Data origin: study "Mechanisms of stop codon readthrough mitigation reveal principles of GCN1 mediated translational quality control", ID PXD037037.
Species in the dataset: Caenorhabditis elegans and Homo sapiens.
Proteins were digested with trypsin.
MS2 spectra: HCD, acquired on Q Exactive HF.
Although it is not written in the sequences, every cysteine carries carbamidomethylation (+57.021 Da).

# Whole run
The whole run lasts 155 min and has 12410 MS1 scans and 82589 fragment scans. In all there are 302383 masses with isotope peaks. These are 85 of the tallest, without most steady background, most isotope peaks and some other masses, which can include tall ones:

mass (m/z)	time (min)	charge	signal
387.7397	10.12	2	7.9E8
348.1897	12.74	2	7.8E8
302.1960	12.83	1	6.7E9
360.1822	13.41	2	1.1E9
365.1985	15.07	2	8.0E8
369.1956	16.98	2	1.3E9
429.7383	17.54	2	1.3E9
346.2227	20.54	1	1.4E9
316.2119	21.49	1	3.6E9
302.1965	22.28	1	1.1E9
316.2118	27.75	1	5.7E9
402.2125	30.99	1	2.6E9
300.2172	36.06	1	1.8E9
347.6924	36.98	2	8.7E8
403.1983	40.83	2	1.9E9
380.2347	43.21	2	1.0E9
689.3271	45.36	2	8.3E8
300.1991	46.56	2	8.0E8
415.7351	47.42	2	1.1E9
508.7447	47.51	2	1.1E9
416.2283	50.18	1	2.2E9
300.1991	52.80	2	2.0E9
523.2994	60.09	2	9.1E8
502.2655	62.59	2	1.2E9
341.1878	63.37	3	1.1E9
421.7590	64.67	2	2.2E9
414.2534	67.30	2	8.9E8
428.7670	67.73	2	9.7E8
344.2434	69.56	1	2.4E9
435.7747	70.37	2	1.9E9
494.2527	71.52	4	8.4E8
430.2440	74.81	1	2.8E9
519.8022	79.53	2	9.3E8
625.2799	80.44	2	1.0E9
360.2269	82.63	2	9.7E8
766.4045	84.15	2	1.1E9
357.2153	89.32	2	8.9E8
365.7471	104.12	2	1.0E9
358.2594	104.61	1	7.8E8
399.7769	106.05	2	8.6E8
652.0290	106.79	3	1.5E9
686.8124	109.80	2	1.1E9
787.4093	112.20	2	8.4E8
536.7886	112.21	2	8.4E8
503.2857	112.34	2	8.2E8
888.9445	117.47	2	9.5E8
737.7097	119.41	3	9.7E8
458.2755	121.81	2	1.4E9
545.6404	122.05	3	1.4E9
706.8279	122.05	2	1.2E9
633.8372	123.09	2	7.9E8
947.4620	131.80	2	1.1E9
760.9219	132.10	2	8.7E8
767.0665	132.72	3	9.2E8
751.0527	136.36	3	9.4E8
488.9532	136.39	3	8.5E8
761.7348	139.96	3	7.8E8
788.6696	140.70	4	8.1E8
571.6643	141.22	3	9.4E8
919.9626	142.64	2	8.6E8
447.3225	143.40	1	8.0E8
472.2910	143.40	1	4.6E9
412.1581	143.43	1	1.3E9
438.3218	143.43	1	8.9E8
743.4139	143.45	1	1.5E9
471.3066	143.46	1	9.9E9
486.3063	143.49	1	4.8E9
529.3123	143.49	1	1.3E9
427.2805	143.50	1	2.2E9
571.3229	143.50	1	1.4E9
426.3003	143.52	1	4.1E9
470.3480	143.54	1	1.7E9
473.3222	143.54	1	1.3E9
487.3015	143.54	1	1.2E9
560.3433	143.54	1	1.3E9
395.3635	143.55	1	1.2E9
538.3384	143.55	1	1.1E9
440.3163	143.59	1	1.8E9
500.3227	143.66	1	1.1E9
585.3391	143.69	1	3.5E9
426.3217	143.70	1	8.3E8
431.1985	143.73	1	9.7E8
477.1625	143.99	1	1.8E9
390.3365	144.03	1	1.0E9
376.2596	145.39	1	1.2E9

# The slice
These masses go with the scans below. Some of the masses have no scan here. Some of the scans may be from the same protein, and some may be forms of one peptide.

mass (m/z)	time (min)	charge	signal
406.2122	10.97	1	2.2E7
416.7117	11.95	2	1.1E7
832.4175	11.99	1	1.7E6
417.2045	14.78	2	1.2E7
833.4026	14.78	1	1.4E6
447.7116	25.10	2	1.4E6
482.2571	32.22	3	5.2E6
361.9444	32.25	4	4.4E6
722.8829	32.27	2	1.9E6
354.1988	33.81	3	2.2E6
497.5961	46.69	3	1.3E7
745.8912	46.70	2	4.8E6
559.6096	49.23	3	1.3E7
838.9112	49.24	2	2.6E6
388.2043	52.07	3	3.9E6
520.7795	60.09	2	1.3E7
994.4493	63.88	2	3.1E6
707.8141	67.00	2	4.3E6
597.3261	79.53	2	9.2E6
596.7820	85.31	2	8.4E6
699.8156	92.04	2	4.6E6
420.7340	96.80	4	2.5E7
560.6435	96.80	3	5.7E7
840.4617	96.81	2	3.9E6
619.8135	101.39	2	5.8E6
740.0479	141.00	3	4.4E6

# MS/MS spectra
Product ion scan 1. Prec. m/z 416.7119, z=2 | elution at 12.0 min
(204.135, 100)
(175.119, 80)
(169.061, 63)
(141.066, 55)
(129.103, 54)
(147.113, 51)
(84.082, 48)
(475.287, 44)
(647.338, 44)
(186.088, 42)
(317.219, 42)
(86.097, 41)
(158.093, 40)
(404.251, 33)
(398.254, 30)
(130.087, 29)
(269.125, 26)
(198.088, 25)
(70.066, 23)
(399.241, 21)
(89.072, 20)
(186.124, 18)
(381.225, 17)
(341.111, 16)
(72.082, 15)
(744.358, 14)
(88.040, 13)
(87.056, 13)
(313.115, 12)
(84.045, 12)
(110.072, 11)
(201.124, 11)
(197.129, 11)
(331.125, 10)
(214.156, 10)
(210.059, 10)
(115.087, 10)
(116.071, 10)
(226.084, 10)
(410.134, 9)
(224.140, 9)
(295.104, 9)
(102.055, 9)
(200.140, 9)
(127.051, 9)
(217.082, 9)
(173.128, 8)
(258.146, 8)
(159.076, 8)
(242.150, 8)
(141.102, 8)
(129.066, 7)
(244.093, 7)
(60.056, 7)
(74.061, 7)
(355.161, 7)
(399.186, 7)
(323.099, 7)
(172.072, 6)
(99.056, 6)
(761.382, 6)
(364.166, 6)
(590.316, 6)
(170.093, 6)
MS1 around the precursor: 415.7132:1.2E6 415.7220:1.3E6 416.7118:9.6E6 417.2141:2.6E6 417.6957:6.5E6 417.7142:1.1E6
Putative peptide: ANGDASLGK
Assignment confidence: 0.99
Could also be: nothing close
From: Fructose-bisphosphate aldolase 2 (aldo-2, P46563)
What each peak is: [(147.113, "y1"), (204.135, "y2"), (317.219, "y3"), (404.251, "y4"), (475.287, "y5"), (590.316, "y6"), (647.338, "y7"), (761.382, "y8"), (186.088, "b2"), (129.103, "y1-H2O"), (130.087, "y1-NH3"), (186.124, "y2-H2O"), (744.358, "y8-NH3"), (169.061, "b2-NH3"), (226.084, "b3-NH3"), (341.111, "b4-NH3"), (158.093, "a2"), (141.066, "internal AS-H2O"), (159.076, "internal AS"), (172.072, "internal NG"), (173.128, "internal SL-CO"), (201.124, "internal SL"), (244.093, "internal GDA"), (258.146, "internal SLG"), (331.125, "internal GDAS"), (84.082, "K-NH3 immonium"), (86.097, "L/I immonium"), (87.056, "N immonium"), (88.040, "D immonium")]

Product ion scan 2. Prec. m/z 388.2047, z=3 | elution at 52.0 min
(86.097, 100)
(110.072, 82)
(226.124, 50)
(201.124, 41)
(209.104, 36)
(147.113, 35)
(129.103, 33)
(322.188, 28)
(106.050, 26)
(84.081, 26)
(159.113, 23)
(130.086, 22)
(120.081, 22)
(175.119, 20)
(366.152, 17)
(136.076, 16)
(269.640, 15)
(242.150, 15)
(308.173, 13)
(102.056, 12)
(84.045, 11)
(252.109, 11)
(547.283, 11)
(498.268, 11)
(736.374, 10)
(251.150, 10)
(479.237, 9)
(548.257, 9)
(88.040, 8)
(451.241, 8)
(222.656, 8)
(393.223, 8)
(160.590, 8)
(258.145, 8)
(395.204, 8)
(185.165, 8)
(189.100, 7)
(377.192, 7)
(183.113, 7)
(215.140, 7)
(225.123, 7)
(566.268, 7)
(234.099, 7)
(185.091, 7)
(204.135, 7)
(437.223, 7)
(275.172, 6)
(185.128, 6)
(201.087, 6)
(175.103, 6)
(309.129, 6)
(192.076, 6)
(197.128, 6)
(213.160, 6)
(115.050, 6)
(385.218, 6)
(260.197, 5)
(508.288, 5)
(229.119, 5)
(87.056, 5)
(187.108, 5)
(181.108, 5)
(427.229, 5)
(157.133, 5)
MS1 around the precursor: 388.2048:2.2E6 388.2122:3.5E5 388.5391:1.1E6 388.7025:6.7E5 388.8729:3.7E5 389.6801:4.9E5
Putative peptide: GGHGGISVAHLAS
Assignment confidence: 0.99
Could also be: nothing close
From: Ribosomal protein S6 kinase beta (rsks-1, Q9NAH6)
What each peak is: [(106.050, "y1"), (427.229, "y4"), (498.268, "y5"), (115.050, "b2"), (252.109, "b3"), (309.129, "b4"), (366.152, "b5"), (479.237, "b6"), (566.268, "b7"), (736.374, "b9"), (437.223, "b10++"), (88.040, "y1-H2O"), (234.099, "b3-H2O"), (548.257, "b7-H2O"), (87.056, "a2"), (451.241, "a6"), (258.145, "internal GIS"), (308.173, "internal VAH"), (322.188, "internal AHL"), (393.223, "internal AHLA"), (395.204, "internal SVAH"), (86.097, "L/I immonium"), (110.072, "H immonium")]

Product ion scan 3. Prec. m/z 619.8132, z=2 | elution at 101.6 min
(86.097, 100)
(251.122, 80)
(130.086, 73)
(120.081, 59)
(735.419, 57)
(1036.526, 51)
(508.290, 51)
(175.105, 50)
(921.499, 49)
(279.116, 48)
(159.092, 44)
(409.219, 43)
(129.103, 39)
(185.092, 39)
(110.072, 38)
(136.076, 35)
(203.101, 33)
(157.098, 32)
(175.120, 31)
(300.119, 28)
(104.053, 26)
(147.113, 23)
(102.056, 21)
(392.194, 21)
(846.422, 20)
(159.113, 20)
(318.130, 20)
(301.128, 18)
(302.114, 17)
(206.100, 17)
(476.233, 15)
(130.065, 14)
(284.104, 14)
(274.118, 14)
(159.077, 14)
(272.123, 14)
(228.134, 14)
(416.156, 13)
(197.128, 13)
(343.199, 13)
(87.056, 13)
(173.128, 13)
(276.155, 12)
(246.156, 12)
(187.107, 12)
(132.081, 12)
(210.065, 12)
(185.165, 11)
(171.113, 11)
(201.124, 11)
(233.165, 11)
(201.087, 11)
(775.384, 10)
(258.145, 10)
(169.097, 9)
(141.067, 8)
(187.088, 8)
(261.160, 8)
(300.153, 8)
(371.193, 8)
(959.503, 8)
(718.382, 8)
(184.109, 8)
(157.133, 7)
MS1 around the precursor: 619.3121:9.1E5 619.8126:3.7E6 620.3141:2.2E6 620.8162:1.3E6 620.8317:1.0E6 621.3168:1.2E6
Putative peptide: TTDWNLVYAR
Assignment confidence: 0.99
Could also be: nothing close
From: Ribosomal protein S6 kinase beta (rsks-1, Q9NAH6)
What each peak is: [(175.120, "y1"), (246.156, "y2"), (409.219, "y3"), (508.290, "y4"), (735.419, "y6"), (921.499, "y7"), (1036.526, "y8"), (203.101, "b2"), (318.130, "b3"), (392.194, "y3-NH3"), (718.382, "y6-NH3"), (185.092, "b2-H2O"), (300.119, "b3-H2O"), (228.134, "internal NL"), (274.118, "internal DW-CO"), (302.114, "internal DW"), (416.156, "internal DWN"), (86.097, "L/I immonium"), (87.056, "N immonium"), (136.076, "Y immonium"), (159.092, "W immonium")]

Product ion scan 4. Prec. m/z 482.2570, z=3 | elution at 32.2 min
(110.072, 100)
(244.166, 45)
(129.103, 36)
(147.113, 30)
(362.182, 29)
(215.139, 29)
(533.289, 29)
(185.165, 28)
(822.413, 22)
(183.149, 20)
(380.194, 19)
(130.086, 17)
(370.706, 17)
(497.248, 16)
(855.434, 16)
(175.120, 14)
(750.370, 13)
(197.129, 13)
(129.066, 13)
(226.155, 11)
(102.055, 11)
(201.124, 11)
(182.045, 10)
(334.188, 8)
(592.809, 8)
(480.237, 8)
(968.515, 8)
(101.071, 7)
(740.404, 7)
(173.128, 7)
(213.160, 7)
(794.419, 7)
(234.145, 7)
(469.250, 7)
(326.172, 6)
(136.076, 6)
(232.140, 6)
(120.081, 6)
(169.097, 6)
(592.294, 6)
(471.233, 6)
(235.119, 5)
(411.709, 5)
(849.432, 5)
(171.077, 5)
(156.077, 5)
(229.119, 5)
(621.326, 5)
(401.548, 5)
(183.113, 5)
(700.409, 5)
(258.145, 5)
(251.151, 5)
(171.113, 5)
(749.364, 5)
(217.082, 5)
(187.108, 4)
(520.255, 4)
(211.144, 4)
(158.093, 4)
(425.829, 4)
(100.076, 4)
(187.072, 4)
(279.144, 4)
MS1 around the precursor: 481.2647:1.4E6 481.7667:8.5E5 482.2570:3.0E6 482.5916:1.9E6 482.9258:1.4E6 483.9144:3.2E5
Putative peptide: EIHPIDNRPEPK
Assignment confidence: 0.99
Could also be: nothing close
From: Ribosome biogenesis protein BOP1 homolog (Y48B6A.1, Q9U2A9)
What each peak is: [(147.113, "y1"), (244.166, "y2"), (187.108, "y3++"), (740.404, "y6"), (370.706, "y6++"), (855.434, "y7"), (968.515, "y8"), (533.289, "y9++"), (401.548, "y10+++"), (380.194, "b3"), (129.103, "y1-H2O"), (130.086, "y1-NH3"), (226.155, "y2-H2O"), (592.809, "y10-H2O++"), (362.182, "b3-H2O"), (592.294, "b10-H2O++"), (102.055, "a1"), (215.139, "a2"), (183.149, "internal PI-CO"), (201.124, "internal ID-CO"), (211.144, "internal PI"), (229.119, "internal ID"), (235.119, "internal HP"), (251.151, "internal IH"), (326.172, "internal PID"), (497.248, "internal NRPE"), (110.072, "H immonium")]

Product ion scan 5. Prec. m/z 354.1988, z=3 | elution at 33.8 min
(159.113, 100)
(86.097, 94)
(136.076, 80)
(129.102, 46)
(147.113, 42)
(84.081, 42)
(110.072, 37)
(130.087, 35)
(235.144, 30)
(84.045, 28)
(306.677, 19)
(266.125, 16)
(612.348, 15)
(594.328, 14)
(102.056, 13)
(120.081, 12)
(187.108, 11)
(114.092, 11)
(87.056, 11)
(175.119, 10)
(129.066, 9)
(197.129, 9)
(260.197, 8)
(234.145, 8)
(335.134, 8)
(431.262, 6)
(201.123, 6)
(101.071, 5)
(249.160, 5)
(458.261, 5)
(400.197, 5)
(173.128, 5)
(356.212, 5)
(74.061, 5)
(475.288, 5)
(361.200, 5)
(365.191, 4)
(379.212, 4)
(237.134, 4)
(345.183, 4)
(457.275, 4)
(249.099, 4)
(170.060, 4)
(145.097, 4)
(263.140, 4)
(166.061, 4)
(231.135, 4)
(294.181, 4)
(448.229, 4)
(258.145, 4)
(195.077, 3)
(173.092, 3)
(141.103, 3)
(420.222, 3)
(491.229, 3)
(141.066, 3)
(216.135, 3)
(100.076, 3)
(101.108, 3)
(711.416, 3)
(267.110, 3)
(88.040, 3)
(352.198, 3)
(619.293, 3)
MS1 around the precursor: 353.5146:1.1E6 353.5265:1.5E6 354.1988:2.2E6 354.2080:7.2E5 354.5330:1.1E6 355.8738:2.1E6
Putative peptide: SVYVHQLSK
Assignment confidence: 0.99
Could also be: nothing close
From: Ribosome biogenesis protein BOP1 homolog (Y48B6A.1, Q9U2A9)
What each peak is: [(147.113, "y1"), (74.061, "y1++"), (234.145, "y2"), (475.288, "y4"), (612.348, "y5"), (306.677, "y5++"), (711.416, "y6"), (356.212, "y6++"), (187.108, "b2"), (129.102, "y1-H2O"), (130.087, "y1-NH3"), (216.135, "y2-H2O"), (457.275, "y4-H2O"), (458.261, "y4-NH3"), (159.113, "a2"), (173.128, "internal LS-CO"), (201.123, "internal LS"), (235.144, "internal VY-CO"), (237.134, "internal VH"), (263.140, "internal VY"), (266.125, "internal HQ"), (365.191, "internal VHQ"), (379.212, "internal HQL"), (400.197, "internal YVH"), (84.045, "Q-NH3 immonium"), (84.081, "K-NH3 immonium"), (86.097, "L/I immonium"), (101.071, "Q immonium"), (101.108, "K immonium"), (110.072, "H immonium"), (136.076, "Y immonium")]

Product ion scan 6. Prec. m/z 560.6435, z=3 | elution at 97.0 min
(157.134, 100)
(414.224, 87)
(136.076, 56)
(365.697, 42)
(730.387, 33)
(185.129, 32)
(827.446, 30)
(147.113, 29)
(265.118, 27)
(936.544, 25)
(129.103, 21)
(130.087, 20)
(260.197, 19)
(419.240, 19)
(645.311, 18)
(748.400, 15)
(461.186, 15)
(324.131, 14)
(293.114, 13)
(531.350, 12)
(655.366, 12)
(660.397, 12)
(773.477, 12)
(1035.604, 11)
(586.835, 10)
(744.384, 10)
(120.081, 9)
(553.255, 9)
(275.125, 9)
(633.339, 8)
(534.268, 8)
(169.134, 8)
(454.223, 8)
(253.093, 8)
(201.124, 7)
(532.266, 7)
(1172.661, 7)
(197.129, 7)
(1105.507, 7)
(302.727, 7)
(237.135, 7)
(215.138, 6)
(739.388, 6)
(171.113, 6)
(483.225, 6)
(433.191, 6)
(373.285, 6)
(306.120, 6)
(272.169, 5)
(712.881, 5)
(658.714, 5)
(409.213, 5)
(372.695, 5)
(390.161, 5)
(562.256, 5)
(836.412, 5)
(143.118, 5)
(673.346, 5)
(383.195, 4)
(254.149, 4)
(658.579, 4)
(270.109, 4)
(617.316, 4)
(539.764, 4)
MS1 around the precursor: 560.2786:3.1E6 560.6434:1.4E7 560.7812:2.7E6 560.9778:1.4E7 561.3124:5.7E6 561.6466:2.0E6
Putative peptide: ALADHHVYLEGTLLK
Assignment confidence: 0.99
Could also be: nothing close
From: Fructose-bisphosphate aldolase 2 (aldo-2, P46563)
What each peak is: [(147.113, "y1"), (260.197, "y2"), (373.285, "y3"), (531.350, "y5"), (660.397, "y6"), (773.477, "y7"), (936.544, "y8"), (1035.604, "y9"), (1172.661, "y10"), (586.835, "y10++"), (655.366, "y11++"), (712.881, "y12++"), (748.400, "y13++"), (185.129, "b2"), (645.311, "b6"), (744.384, "b7"), (372.695, "b7++"), (454.223, "b8++"), (129.103, "y1-H2O"), (130.087, "y1-NH3"), (739.388, "y13-H2O++"), (157.134, "a2"), (617.316, "a6"), (197.129, "internal TL-H2O"), (215.138, "internal TL"), (237.135, "internal HV"), (253.093, "internal DH"), (275.125, "internal HH"), (324.131, "internal ADH"), (136.076, "Y immonium")]

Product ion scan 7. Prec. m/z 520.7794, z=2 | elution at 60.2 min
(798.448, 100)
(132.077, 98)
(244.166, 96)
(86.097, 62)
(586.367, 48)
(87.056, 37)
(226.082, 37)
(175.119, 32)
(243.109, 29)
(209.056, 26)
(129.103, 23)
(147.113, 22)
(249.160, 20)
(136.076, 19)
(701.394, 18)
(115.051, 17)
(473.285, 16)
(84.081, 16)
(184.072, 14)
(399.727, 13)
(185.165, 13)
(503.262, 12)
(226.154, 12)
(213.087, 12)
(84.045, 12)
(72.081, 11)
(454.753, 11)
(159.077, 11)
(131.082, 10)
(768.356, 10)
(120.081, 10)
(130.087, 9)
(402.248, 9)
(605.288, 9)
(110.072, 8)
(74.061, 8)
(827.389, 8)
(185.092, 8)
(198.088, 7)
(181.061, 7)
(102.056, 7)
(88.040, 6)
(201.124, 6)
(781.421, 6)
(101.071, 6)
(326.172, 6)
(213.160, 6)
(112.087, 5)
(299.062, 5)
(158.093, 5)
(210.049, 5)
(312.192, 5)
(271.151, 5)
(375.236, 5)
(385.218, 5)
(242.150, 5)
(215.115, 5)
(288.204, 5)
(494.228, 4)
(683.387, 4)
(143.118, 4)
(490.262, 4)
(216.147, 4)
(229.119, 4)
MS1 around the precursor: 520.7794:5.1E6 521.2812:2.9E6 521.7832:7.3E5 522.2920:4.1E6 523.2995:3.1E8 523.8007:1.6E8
Putative peptide: NQPDLANIR
Assignment confidence: 0.99
Could also be: nothing close
From: Uncharacterized protein F08B12.4 (F08B12.4, Q19191)
What each peak is: [(175.119, "y1"), (288.204, "y2"), (402.248, "y3"), (473.285, "y4"), (586.367, "y5"), (701.394, "y6"), (798.448, "y7"), (399.727, "y7++"), (243.109, "b2"), (158.093, "y1-NH3"), (385.218, "y3-NH3"), (683.387, "y6-H2O"), (781.421, "y7-NH3"), (454.753, "y8-H2O++"), (226.082, "b2-NH3"), (87.056, "a1"), (215.115, "a2"), (185.092, "internal PD-CO"), (201.124, "internal DL-CO"), (213.087, "internal PD"), (229.119, "internal DL"), (326.172, "internal PDL"), (84.045, "Q-NH3 immonium"), (86.097, "L/I immonium"), (88.040, "D immonium"), (101.071, "Q immonium"), (112.087, "R-NH3 immonium")]

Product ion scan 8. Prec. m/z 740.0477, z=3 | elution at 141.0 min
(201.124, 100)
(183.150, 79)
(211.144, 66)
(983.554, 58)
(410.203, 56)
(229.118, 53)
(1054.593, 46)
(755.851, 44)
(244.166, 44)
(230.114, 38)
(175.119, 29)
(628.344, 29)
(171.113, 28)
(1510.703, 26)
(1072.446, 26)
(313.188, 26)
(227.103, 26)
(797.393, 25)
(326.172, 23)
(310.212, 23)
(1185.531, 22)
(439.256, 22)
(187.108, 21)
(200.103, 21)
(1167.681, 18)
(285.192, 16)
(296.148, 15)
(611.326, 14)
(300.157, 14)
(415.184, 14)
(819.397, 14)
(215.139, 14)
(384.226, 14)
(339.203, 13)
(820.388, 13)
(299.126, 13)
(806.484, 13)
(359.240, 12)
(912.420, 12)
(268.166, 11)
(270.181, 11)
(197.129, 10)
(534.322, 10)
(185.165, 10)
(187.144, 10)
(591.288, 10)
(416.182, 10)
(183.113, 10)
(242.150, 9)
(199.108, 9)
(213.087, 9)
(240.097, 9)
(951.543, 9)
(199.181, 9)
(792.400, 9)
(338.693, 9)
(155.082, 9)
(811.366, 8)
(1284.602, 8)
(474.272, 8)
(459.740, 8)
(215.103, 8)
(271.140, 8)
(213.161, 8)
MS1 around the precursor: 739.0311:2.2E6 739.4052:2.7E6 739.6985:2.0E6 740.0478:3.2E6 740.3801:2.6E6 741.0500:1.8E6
Putative peptide: GLVPIVEPEVLCDGEHDLAR
Assignment confidence: 0.99
Could also be: nothing close
From: Fructose-bisphosphate aldolase 2 (aldo-2, P46563)
What each peak is: [(175.119, "y1"), (359.240, "y3"), (474.272, "y4"), (611.326, "y5"), (797.393, "y7"), (912.420, "y8"), (1072.446, "y9"), (1185.531, "y10"), (1284.602, "y11"), (1510.703, "y13"), (755.851, "y13++"), (171.113, "b2"), (270.181, "b3"), (811.366, "y14-H2O++"), (300.157, "internal DLA"), (310.212, "internal LVP"), (326.172, "internal VEP"), (439.256, "internal PIVE")]

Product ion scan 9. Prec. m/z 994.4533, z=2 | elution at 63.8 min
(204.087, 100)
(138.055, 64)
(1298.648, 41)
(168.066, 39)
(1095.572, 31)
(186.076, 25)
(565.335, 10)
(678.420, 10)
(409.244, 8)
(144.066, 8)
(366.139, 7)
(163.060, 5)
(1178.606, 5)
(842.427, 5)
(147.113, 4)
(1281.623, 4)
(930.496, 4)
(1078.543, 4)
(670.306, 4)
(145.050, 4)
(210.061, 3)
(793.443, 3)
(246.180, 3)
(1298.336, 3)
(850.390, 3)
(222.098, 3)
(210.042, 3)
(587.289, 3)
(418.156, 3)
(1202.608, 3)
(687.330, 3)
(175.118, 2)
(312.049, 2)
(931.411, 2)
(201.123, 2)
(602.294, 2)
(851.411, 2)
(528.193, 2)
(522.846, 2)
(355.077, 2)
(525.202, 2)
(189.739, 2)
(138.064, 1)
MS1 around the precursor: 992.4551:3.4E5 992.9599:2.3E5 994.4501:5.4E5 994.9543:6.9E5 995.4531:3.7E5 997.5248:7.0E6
Putative peptide: NSTDIGVYVK plus an N-glycan near 892 Da; its composition is open
Assignment confidence: 0.90
Could also be: nothing close
From: Alpha-galactosidase (gana-1, Q21801)
What each peak is: [(147.113, "y1"), (246.180, "y2"), (409.244, "y3"), (565.335, "y5"), (678.420, "y6"), (793.443, "y7"), (418.156, "b4"), (687.330, "b7"), (850.390, "b8"), (670.306, "b7-NH3"), (138.055, "HexNAc fragment"), (144.066, "HexNAc fragment"), (168.066, "HexNAc-2H2O"), (186.076, "HexNAc-H2O"), (204.087, "HexNAc"), (366.139, "HexHexNAc"), (528.193, "Hex2HexNAc"), (1095.572, "Y0"), (1298.648, "Y1")]

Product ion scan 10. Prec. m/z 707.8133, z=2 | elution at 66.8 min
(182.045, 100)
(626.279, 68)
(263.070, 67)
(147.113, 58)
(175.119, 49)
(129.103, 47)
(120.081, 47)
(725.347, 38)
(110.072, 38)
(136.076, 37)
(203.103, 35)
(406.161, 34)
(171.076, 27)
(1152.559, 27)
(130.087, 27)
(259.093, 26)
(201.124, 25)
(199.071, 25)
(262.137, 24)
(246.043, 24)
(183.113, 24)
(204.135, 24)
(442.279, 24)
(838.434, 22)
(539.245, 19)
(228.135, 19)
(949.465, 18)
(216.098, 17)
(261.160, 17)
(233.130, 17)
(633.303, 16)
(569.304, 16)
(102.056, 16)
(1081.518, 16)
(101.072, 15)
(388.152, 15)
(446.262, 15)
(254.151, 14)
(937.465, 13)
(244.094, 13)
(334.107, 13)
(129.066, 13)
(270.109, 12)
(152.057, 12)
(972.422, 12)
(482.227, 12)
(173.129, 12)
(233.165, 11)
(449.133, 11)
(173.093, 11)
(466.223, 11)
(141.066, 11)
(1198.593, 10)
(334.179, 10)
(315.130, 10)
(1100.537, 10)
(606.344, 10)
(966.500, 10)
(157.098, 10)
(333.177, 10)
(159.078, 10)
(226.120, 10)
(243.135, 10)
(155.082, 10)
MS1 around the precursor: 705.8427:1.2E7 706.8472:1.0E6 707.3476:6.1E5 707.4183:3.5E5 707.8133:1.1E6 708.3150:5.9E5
Putative peptide: DM[+15.9949]ADQLVSGGYDK
Assignment confidence: 0.99
Could also be: nothing close
From: Alpha-galactosidase (gana-1, Q21801)
What each peak is: [(147.113, "y1"), (262.137, "y2"), (482.227, "y4"), (539.245, "y5"), (626.279, "y6"), (725.347, "y7"), (838.434, "y8"), (966.500, "y9"), (1081.518, "y10"), (1152.559, "y11"), (263.070, "b2"), (334.107, "b3"), (449.133, "b4"), (129.103, "y1-H2O"), (130.087, "y1-NH3"), (949.465, "y9-NH3"), (199.071, "b2-CH4SO"), (270.109, "b3-CH4SO"), (972.422, "b10-H2O"), (315.130, "internal ADQ"), (101.072, "Q immonium"), (136.076, "Y immonium")]

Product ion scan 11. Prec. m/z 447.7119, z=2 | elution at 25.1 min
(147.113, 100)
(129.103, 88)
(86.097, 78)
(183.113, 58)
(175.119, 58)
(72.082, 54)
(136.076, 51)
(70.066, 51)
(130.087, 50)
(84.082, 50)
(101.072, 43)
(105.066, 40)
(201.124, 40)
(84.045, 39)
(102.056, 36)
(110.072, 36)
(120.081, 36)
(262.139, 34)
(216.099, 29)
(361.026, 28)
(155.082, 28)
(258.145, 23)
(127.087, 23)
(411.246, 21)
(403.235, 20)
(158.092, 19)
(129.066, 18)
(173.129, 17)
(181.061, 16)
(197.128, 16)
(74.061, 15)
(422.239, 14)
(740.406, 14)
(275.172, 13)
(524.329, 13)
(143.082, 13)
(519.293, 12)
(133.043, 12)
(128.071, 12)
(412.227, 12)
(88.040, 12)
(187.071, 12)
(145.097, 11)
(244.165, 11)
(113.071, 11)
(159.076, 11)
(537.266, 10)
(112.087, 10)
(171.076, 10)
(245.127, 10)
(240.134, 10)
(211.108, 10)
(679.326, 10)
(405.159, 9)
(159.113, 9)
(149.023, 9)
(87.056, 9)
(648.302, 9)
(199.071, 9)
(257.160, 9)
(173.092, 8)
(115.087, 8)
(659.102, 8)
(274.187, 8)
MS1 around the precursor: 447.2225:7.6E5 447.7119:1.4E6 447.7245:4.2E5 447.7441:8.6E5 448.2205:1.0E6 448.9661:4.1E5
Putative peptide: SQCPFQK
Assignment confidence: 0.99
Could also be: nothing close
From: Ribosome biogenesis protein BOP1 homolog (Y48B6A.1, Q9U2A9)
What each peak is: [(147.113, "y1"), (275.172, "y2"), (422.239, "y3"), (519.293, "y4"), (679.326, "y5"), (216.099, "b2"), (129.103, "y1-H2O"), (130.087, "y1-NH3"), (257.160, "y2-H2O"), (258.145, "y2-NH3"), (199.071, "b2-NH3"), (405.159, "internal CPF"), (70.066, "P immonium"), (84.045, "Q-NH3 immonium"), (84.082, "K-NH3 immonium"), (101.072, "Q immonium"), (120.081, "F immonium"), (133.043, "C(cam) immonium")]

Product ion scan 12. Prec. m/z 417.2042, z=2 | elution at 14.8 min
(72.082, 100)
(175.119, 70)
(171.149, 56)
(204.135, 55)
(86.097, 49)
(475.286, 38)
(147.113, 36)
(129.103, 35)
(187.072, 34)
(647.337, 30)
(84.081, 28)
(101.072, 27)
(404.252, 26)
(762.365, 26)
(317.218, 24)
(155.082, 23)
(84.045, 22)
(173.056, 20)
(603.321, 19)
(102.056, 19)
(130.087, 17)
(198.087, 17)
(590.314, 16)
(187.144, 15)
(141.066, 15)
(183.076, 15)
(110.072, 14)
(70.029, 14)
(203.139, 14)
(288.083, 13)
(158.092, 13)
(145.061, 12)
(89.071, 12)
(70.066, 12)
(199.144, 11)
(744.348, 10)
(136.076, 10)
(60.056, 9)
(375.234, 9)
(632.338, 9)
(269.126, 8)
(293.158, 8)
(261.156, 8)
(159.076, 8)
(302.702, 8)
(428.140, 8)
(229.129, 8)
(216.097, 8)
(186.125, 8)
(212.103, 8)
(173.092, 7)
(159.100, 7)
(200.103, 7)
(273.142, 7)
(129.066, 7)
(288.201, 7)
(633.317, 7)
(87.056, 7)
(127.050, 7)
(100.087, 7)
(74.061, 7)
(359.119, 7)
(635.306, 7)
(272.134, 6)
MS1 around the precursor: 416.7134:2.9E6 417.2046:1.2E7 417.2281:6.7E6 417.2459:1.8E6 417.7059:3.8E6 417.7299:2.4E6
Compared with scan 1, the neutral mass is about 0.98 Da heavier. The peaks in common include that scan's y1, y2, y3, y4, y5, y6 and y7. Shifted by that mass: that scan's b2 to 187.072, y8 to 762.365.
Putative peptide: AN[+0.9840]GDASLGK
Assignment confidence: 0.99
Could also be: nothing close
From: Fructose-bisphosphate aldolase 2 (aldo-2, P46563)
What each peak is: [(147.113, "y1"), (204.135, "y2"), (317.218, "y3"), (404.252, "y4"), (475.286, "y5"), (590.314, "y6"), (647.337, "y7"), (762.365, "y8"), (187.072, "b2"), (359.119, "b4"), (129.103, "y1-H2O"), (130.087, "y1-NH3"), (186.125, "y2-H2O"), (744.348, "y8-H2O"), (159.076, "a2"), (216.097, "a3"), (288.083, "internal N[+0.9840]GD"), (84.081, "K-NH3 immonium"), (86.097, "L/I immonium")]

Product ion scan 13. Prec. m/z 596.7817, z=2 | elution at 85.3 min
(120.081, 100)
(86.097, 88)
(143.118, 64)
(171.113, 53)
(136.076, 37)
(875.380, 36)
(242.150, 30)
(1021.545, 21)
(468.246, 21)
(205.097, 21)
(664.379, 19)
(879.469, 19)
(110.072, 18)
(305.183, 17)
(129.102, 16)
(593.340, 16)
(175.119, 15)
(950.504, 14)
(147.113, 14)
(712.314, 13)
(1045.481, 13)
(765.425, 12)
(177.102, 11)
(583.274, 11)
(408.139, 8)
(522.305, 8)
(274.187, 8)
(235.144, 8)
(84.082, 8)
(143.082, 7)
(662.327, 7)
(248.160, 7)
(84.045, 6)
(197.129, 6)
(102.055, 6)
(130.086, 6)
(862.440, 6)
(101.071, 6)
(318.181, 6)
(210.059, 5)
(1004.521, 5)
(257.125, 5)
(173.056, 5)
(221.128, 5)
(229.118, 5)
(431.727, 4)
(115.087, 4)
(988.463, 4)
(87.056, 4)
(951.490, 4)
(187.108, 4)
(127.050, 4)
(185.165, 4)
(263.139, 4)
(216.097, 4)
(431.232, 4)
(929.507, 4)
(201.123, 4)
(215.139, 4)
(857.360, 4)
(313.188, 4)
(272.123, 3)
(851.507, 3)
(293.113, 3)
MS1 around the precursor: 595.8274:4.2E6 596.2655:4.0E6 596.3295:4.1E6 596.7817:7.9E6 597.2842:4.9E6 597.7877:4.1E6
Putative peptide: FGIYEDYGTK
Assignment confidence: 0.99
Could also be: nothing close
From: Alpha-galactosidase (gana-1, Q21801)
What each peak is: [(147.113, "y1"), (248.160, "y2"), (305.183, "y3"), (468.246, "y4"), (583.274, "y5"), (712.314, "y6"), (875.380, "y7"), (988.463, "y8"), (1045.481, "y9"), (205.097, "b2"), (318.181, "b3"), (129.102, "y1-H2O"), (130.086, "y1-NH3"), (857.360, "y7-H2O"), (177.102, "a2"), (143.118, "internal GI-CO"), (171.113, "internal GI"), (293.113, "internal YE"), (408.139, "internal YED"), (84.045, "E-H2O immonium"), (84.082, "K-NH3 immonium"), (86.097, "L/I immonium"), (102.055, "E immonium"), (120.081, "F immonium"), (136.076, "Y immonium")]

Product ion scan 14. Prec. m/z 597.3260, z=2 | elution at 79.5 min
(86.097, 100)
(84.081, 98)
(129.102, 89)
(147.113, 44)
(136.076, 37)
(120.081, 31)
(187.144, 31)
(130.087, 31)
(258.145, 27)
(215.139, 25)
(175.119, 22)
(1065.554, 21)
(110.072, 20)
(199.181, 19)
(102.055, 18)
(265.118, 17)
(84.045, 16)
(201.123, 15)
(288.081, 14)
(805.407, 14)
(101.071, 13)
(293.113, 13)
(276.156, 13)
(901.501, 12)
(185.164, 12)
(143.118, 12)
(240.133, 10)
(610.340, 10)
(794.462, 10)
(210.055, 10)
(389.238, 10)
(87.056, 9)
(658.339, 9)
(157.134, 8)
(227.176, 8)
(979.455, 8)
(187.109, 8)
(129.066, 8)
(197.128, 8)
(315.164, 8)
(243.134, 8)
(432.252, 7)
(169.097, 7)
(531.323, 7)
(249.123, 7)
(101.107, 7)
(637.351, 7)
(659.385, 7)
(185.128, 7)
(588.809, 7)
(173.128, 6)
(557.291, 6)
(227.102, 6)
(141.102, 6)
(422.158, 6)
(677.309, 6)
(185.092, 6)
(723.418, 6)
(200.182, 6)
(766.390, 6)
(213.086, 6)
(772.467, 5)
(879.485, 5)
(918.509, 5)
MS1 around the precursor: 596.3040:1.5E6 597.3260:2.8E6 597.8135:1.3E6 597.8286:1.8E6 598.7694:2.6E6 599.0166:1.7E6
Putative peptide: KGEIETFLEK
Assignment confidence: 0.99
Could also be: nothing close
From: Ribosome biogenesis protein BOP1 homolog (Y48B6A.1, Q9U2A9)
What each peak is: [(147.113, "y1"), (276.156, "y2"), (389.238, "y3"), (637.351, "y5"), (766.390, "y6"), (879.485, "y7"), (1065.554, "y9"), (315.164, "b3"), (557.291, "b5"), (658.339, "b6"), (805.407, "b7"), (918.509, "b8"), (129.102, "y1-H2O"), (130.087, "y1-NH3"), (258.145, "y2-H2O"), (169.097, "b2-NH3"), (101.107, "a1"), (588.809, "parent-NH3++"), (84.045, "E-H2O immonium"), (84.081, "K-NH3 immonium"), (86.097, "L/I immonium"), (102.055, "E immonium"), (120.081, "F immonium")]

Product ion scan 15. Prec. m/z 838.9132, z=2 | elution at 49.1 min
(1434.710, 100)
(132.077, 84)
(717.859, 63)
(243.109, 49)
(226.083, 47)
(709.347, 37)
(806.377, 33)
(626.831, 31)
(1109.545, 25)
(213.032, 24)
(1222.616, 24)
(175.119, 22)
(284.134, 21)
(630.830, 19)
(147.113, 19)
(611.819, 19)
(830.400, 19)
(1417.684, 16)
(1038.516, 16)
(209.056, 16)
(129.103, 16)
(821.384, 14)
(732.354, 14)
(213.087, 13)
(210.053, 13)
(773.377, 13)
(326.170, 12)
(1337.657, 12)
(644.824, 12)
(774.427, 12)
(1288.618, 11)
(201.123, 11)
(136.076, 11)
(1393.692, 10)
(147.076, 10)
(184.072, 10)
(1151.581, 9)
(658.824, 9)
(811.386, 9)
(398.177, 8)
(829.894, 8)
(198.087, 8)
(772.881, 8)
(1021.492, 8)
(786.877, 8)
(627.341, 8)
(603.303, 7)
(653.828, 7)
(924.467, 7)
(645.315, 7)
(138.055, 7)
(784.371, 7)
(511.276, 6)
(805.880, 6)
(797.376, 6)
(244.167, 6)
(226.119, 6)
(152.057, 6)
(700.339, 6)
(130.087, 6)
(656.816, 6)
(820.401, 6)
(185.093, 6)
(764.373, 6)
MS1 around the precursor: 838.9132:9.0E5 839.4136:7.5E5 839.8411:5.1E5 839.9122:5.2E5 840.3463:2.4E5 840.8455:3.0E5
Relative to scan 7, this peptide measures about 636.27 Da heavier. Recurring here: that scan's b2. Moved by the same mass: that scan's y1 to 811.386 (y6 here), y2 to 924.467 (y7 here), y3 to 1038.516 (y8 here), y4 to 1109.545 (y9 here), y6 to 1337.657 (y11 here).
Putative peptide: NQPDLANIREQNHQ
Assignment confidence: 0.99
Could also be: nothing close
From: Uncharacterized protein F08B12.4 (F08B12.4, Q19191)
What each peak is: [(147.076, "y1"), (284.134, "y2"), (398.177, "y3"), (811.386, "y6"), (924.467, "y7"), (1038.516, "y8"), (1109.545, "y9"), (611.819, "y10++"), (1337.657, "y11"), (1434.710, "y12"), (717.859, "y12++"), (243.109, "b2"), (1151.581, "b10"), (1393.692, "b12"), (603.303, "y10-NH3++"), (1417.684, "y12-NH3"), (709.347, "y12-NH3++"), (772.881, "y13-H2O++"), (773.377, "y13-NH3++"), (226.083, "b2-NH3"), (830.400, "parent-NH3++"), (185.093, "internal PD-CO"), (213.087, "internal PD"), (226.119, "internal QP"), (326.170, "internal PDL")]

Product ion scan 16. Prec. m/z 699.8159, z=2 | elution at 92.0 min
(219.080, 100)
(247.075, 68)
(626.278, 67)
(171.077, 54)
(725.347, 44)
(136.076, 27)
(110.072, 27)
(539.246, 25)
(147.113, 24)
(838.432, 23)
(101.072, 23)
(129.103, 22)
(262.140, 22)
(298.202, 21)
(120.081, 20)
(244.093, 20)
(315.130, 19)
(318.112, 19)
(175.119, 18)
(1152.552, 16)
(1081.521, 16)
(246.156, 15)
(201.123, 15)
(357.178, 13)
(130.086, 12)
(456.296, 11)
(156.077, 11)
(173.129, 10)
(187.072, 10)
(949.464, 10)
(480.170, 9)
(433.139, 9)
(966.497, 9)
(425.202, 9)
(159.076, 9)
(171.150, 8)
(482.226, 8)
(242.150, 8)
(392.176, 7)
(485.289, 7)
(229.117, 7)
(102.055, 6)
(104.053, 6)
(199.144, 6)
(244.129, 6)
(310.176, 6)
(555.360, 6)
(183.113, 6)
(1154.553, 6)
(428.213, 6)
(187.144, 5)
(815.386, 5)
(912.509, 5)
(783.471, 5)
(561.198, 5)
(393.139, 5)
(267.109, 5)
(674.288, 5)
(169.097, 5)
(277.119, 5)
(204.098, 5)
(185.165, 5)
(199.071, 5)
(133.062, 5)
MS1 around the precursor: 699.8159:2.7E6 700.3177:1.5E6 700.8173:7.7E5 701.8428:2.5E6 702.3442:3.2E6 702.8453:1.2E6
Relative to scan 10, this peptide measures about 15.99 Da lighter. The peaks in common include that scan's y4, y5, y6, y7, y8, y9, y10 and y11. Shifted by that mass: that scan's b2 to 247.075, b3 to 318.112, b4 to 433.139.
Putative peptide: DMADQLVSGGYDK
Assignment confidence: 0.99
Could also be: nothing close
From: Alpha-galactosidase (gana-1, Q21801)
What each peak is: [(147.113, "y1"), (262.140, "y2"), (425.202, "y3"), (482.226, "y4"), (539.246, "y5"), (626.278, "y6"), (725.347, "y7"), (838.432, "y8"), (966.497, "y9"), (1081.521, "y10"), (1152.552, "y11"), (247.075, "b2"), (318.112, "b3"), (433.139, "b4"), (561.198, "b5"), (674.288, "b6"), (129.103, "y1-H2O"), (130.086, "y1-NH3"), (244.129, "y2-H2O"), (949.464, "y9-NH3"), (219.080, "a2"), (159.076, "internal AD-CO"), (187.072, "internal AD"), (242.150, "internal QL"), (244.093, "internal DQ"), (315.130, "internal ADQ"), (357.178, "internal DQL"), (393.139, "internal GGYD"), (428.213, "internal ADQL"), (101.072, "Q immonium"), (104.053, "M immonium"), (136.076, "Y immonium")]

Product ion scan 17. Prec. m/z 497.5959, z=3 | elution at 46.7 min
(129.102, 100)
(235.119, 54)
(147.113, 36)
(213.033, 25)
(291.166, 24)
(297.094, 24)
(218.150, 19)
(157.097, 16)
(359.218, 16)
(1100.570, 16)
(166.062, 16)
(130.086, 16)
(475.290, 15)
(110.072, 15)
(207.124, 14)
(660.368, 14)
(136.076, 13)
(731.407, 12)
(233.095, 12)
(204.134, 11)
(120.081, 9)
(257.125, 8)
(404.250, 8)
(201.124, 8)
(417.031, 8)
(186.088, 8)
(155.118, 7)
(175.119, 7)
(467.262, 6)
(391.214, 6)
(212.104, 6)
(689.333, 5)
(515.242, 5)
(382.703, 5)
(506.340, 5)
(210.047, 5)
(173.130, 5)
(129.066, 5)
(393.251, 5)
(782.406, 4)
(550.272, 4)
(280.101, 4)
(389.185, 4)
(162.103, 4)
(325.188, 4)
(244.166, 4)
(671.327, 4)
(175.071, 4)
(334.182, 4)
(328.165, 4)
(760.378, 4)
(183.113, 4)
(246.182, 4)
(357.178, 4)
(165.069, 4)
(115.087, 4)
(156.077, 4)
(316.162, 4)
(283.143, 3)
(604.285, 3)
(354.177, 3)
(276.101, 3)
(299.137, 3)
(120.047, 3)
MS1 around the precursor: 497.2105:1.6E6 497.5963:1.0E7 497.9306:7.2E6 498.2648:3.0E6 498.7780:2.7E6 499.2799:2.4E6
Putative peptide: GVPHPNSAAGQALSGK
Assignment confidence: 0.99
Could also be: nothing close
From: Uncharacterized protein F08B12.4 (F08B12.4, Q19191)
What each peak is: [(147.113, "y1"), (204.134, "y2"), (291.166, "y3"), (404.250, "y4"), (475.290, "y5"), (660.368, "y7"), (731.407, "y8"), (1100.570, "y12"), (157.097, "b2"), (391.214, "b4"), (689.333, "b7"), (760.378, "b8"), (130.086, "y1-NH3"), (671.327, "b7-H2O"), (129.102, "a2"), (129.066, "internal AG"), (173.130, "internal LS-CO"), (183.113, "internal LS-H2O"), (186.088, "internal GQ"), (201.124, "internal LS"), (207.124, "internal PH-CO"), (212.104, "internal PN"), (235.119, "internal PH"), (257.125, "internal AGQ"), (299.137, "internal PNS"), (604.285, "internal PHPNSA"), (110.072, "H immonium")]

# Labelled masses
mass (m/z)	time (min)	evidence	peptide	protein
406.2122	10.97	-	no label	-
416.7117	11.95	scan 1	ANGDASLGK	aldo-2
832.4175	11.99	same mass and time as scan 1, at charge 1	ANGDASLGK	aldo-2
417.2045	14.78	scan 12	AN[+0.9840]GDASLGK	aldo-2
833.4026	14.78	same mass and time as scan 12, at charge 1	AN[+0.9840]GDASLGK	aldo-2
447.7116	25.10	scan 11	SQCPFQK	Y48B6A.1
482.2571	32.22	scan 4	EIHPIDNRPEPK	Y48B6A.1
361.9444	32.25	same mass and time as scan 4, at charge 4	EIHPIDNRPEPK	Y48B6A.1
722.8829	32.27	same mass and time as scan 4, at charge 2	EIHPIDNRPEPK	Y48B6A.1
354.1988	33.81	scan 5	SVYVHQLSK	Y48B6A.1
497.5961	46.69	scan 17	GVPHPNSAAGQALSGK	F08B12.4
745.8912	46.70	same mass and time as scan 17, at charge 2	GVPHPNSAAGQALSGK	F08B12.4
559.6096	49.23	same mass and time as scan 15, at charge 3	NQPDLANIREQNHQ	F08B12.4
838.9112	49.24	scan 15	NQPDLANIREQNHQ	F08B12.4
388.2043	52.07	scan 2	GGHGGISVAHLAS	rsks-1
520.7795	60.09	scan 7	NQPDLANIR	F08B12.4
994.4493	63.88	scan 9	NSTDIGVYVK carrying about 892 Da of N-glycan of unsettled composition	gana-1
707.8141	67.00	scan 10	DM[+15.9949]ADQLVSGGYDK	gana-1
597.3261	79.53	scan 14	KGEIETFLEK	Y48B6A.1
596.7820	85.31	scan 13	FGIYEDYGTK	gana-1
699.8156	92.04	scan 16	DMADQLVSGGYDK	gana-1
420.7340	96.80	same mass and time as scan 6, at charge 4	ALADHHVYLEGTLLK	aldo-2
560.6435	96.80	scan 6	ALADHHVYLEGTLLK	aldo-2
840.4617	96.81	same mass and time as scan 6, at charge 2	ALADHHVYLEGTLLK	aldo-2
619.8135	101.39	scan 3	TTDWNLVYAR	rsks-1
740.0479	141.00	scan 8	GLVPIVEPEVLCDGEHDLAR	aldo-2

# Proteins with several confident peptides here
- Scans 1, 6, 8 and 12: 3 peptides of Fructose-bisphosphate aldolase 2 (aldo-2, P46563). These scans cover residues 185-204, 219-233 and 337-345 of its 366 residues.
- Scans 2 and 3: 2 peptides of Ribosomal protein S6 kinase beta (rsks-1, Q9NAH6). These scans cover residues 346-355 and 417-429 of its 550 residues.
- Scans 4, 5, 11 and 14: 4 peptides of Ribosome biogenesis protein BOP1 homolog (Y48B6A.1, Q9U2A9). These scans cover residues 92-101, 158-169, 486-494 and 497-503 of its 674 residues.
- Scans 7, 15 and 17: 3 peptides of Uncharacterized protein F08B12.4 (F08B12.4, Q19191). These scans cover residues 13-28 and 89-102 of its 102 residues.
- Scans 9, 10, 13 and 16: 3 peptides of Alpha-galactosidase (gana-1, Q21801). These scans cover residues 55-67, 115-124 and 317-326 of its 451 residues.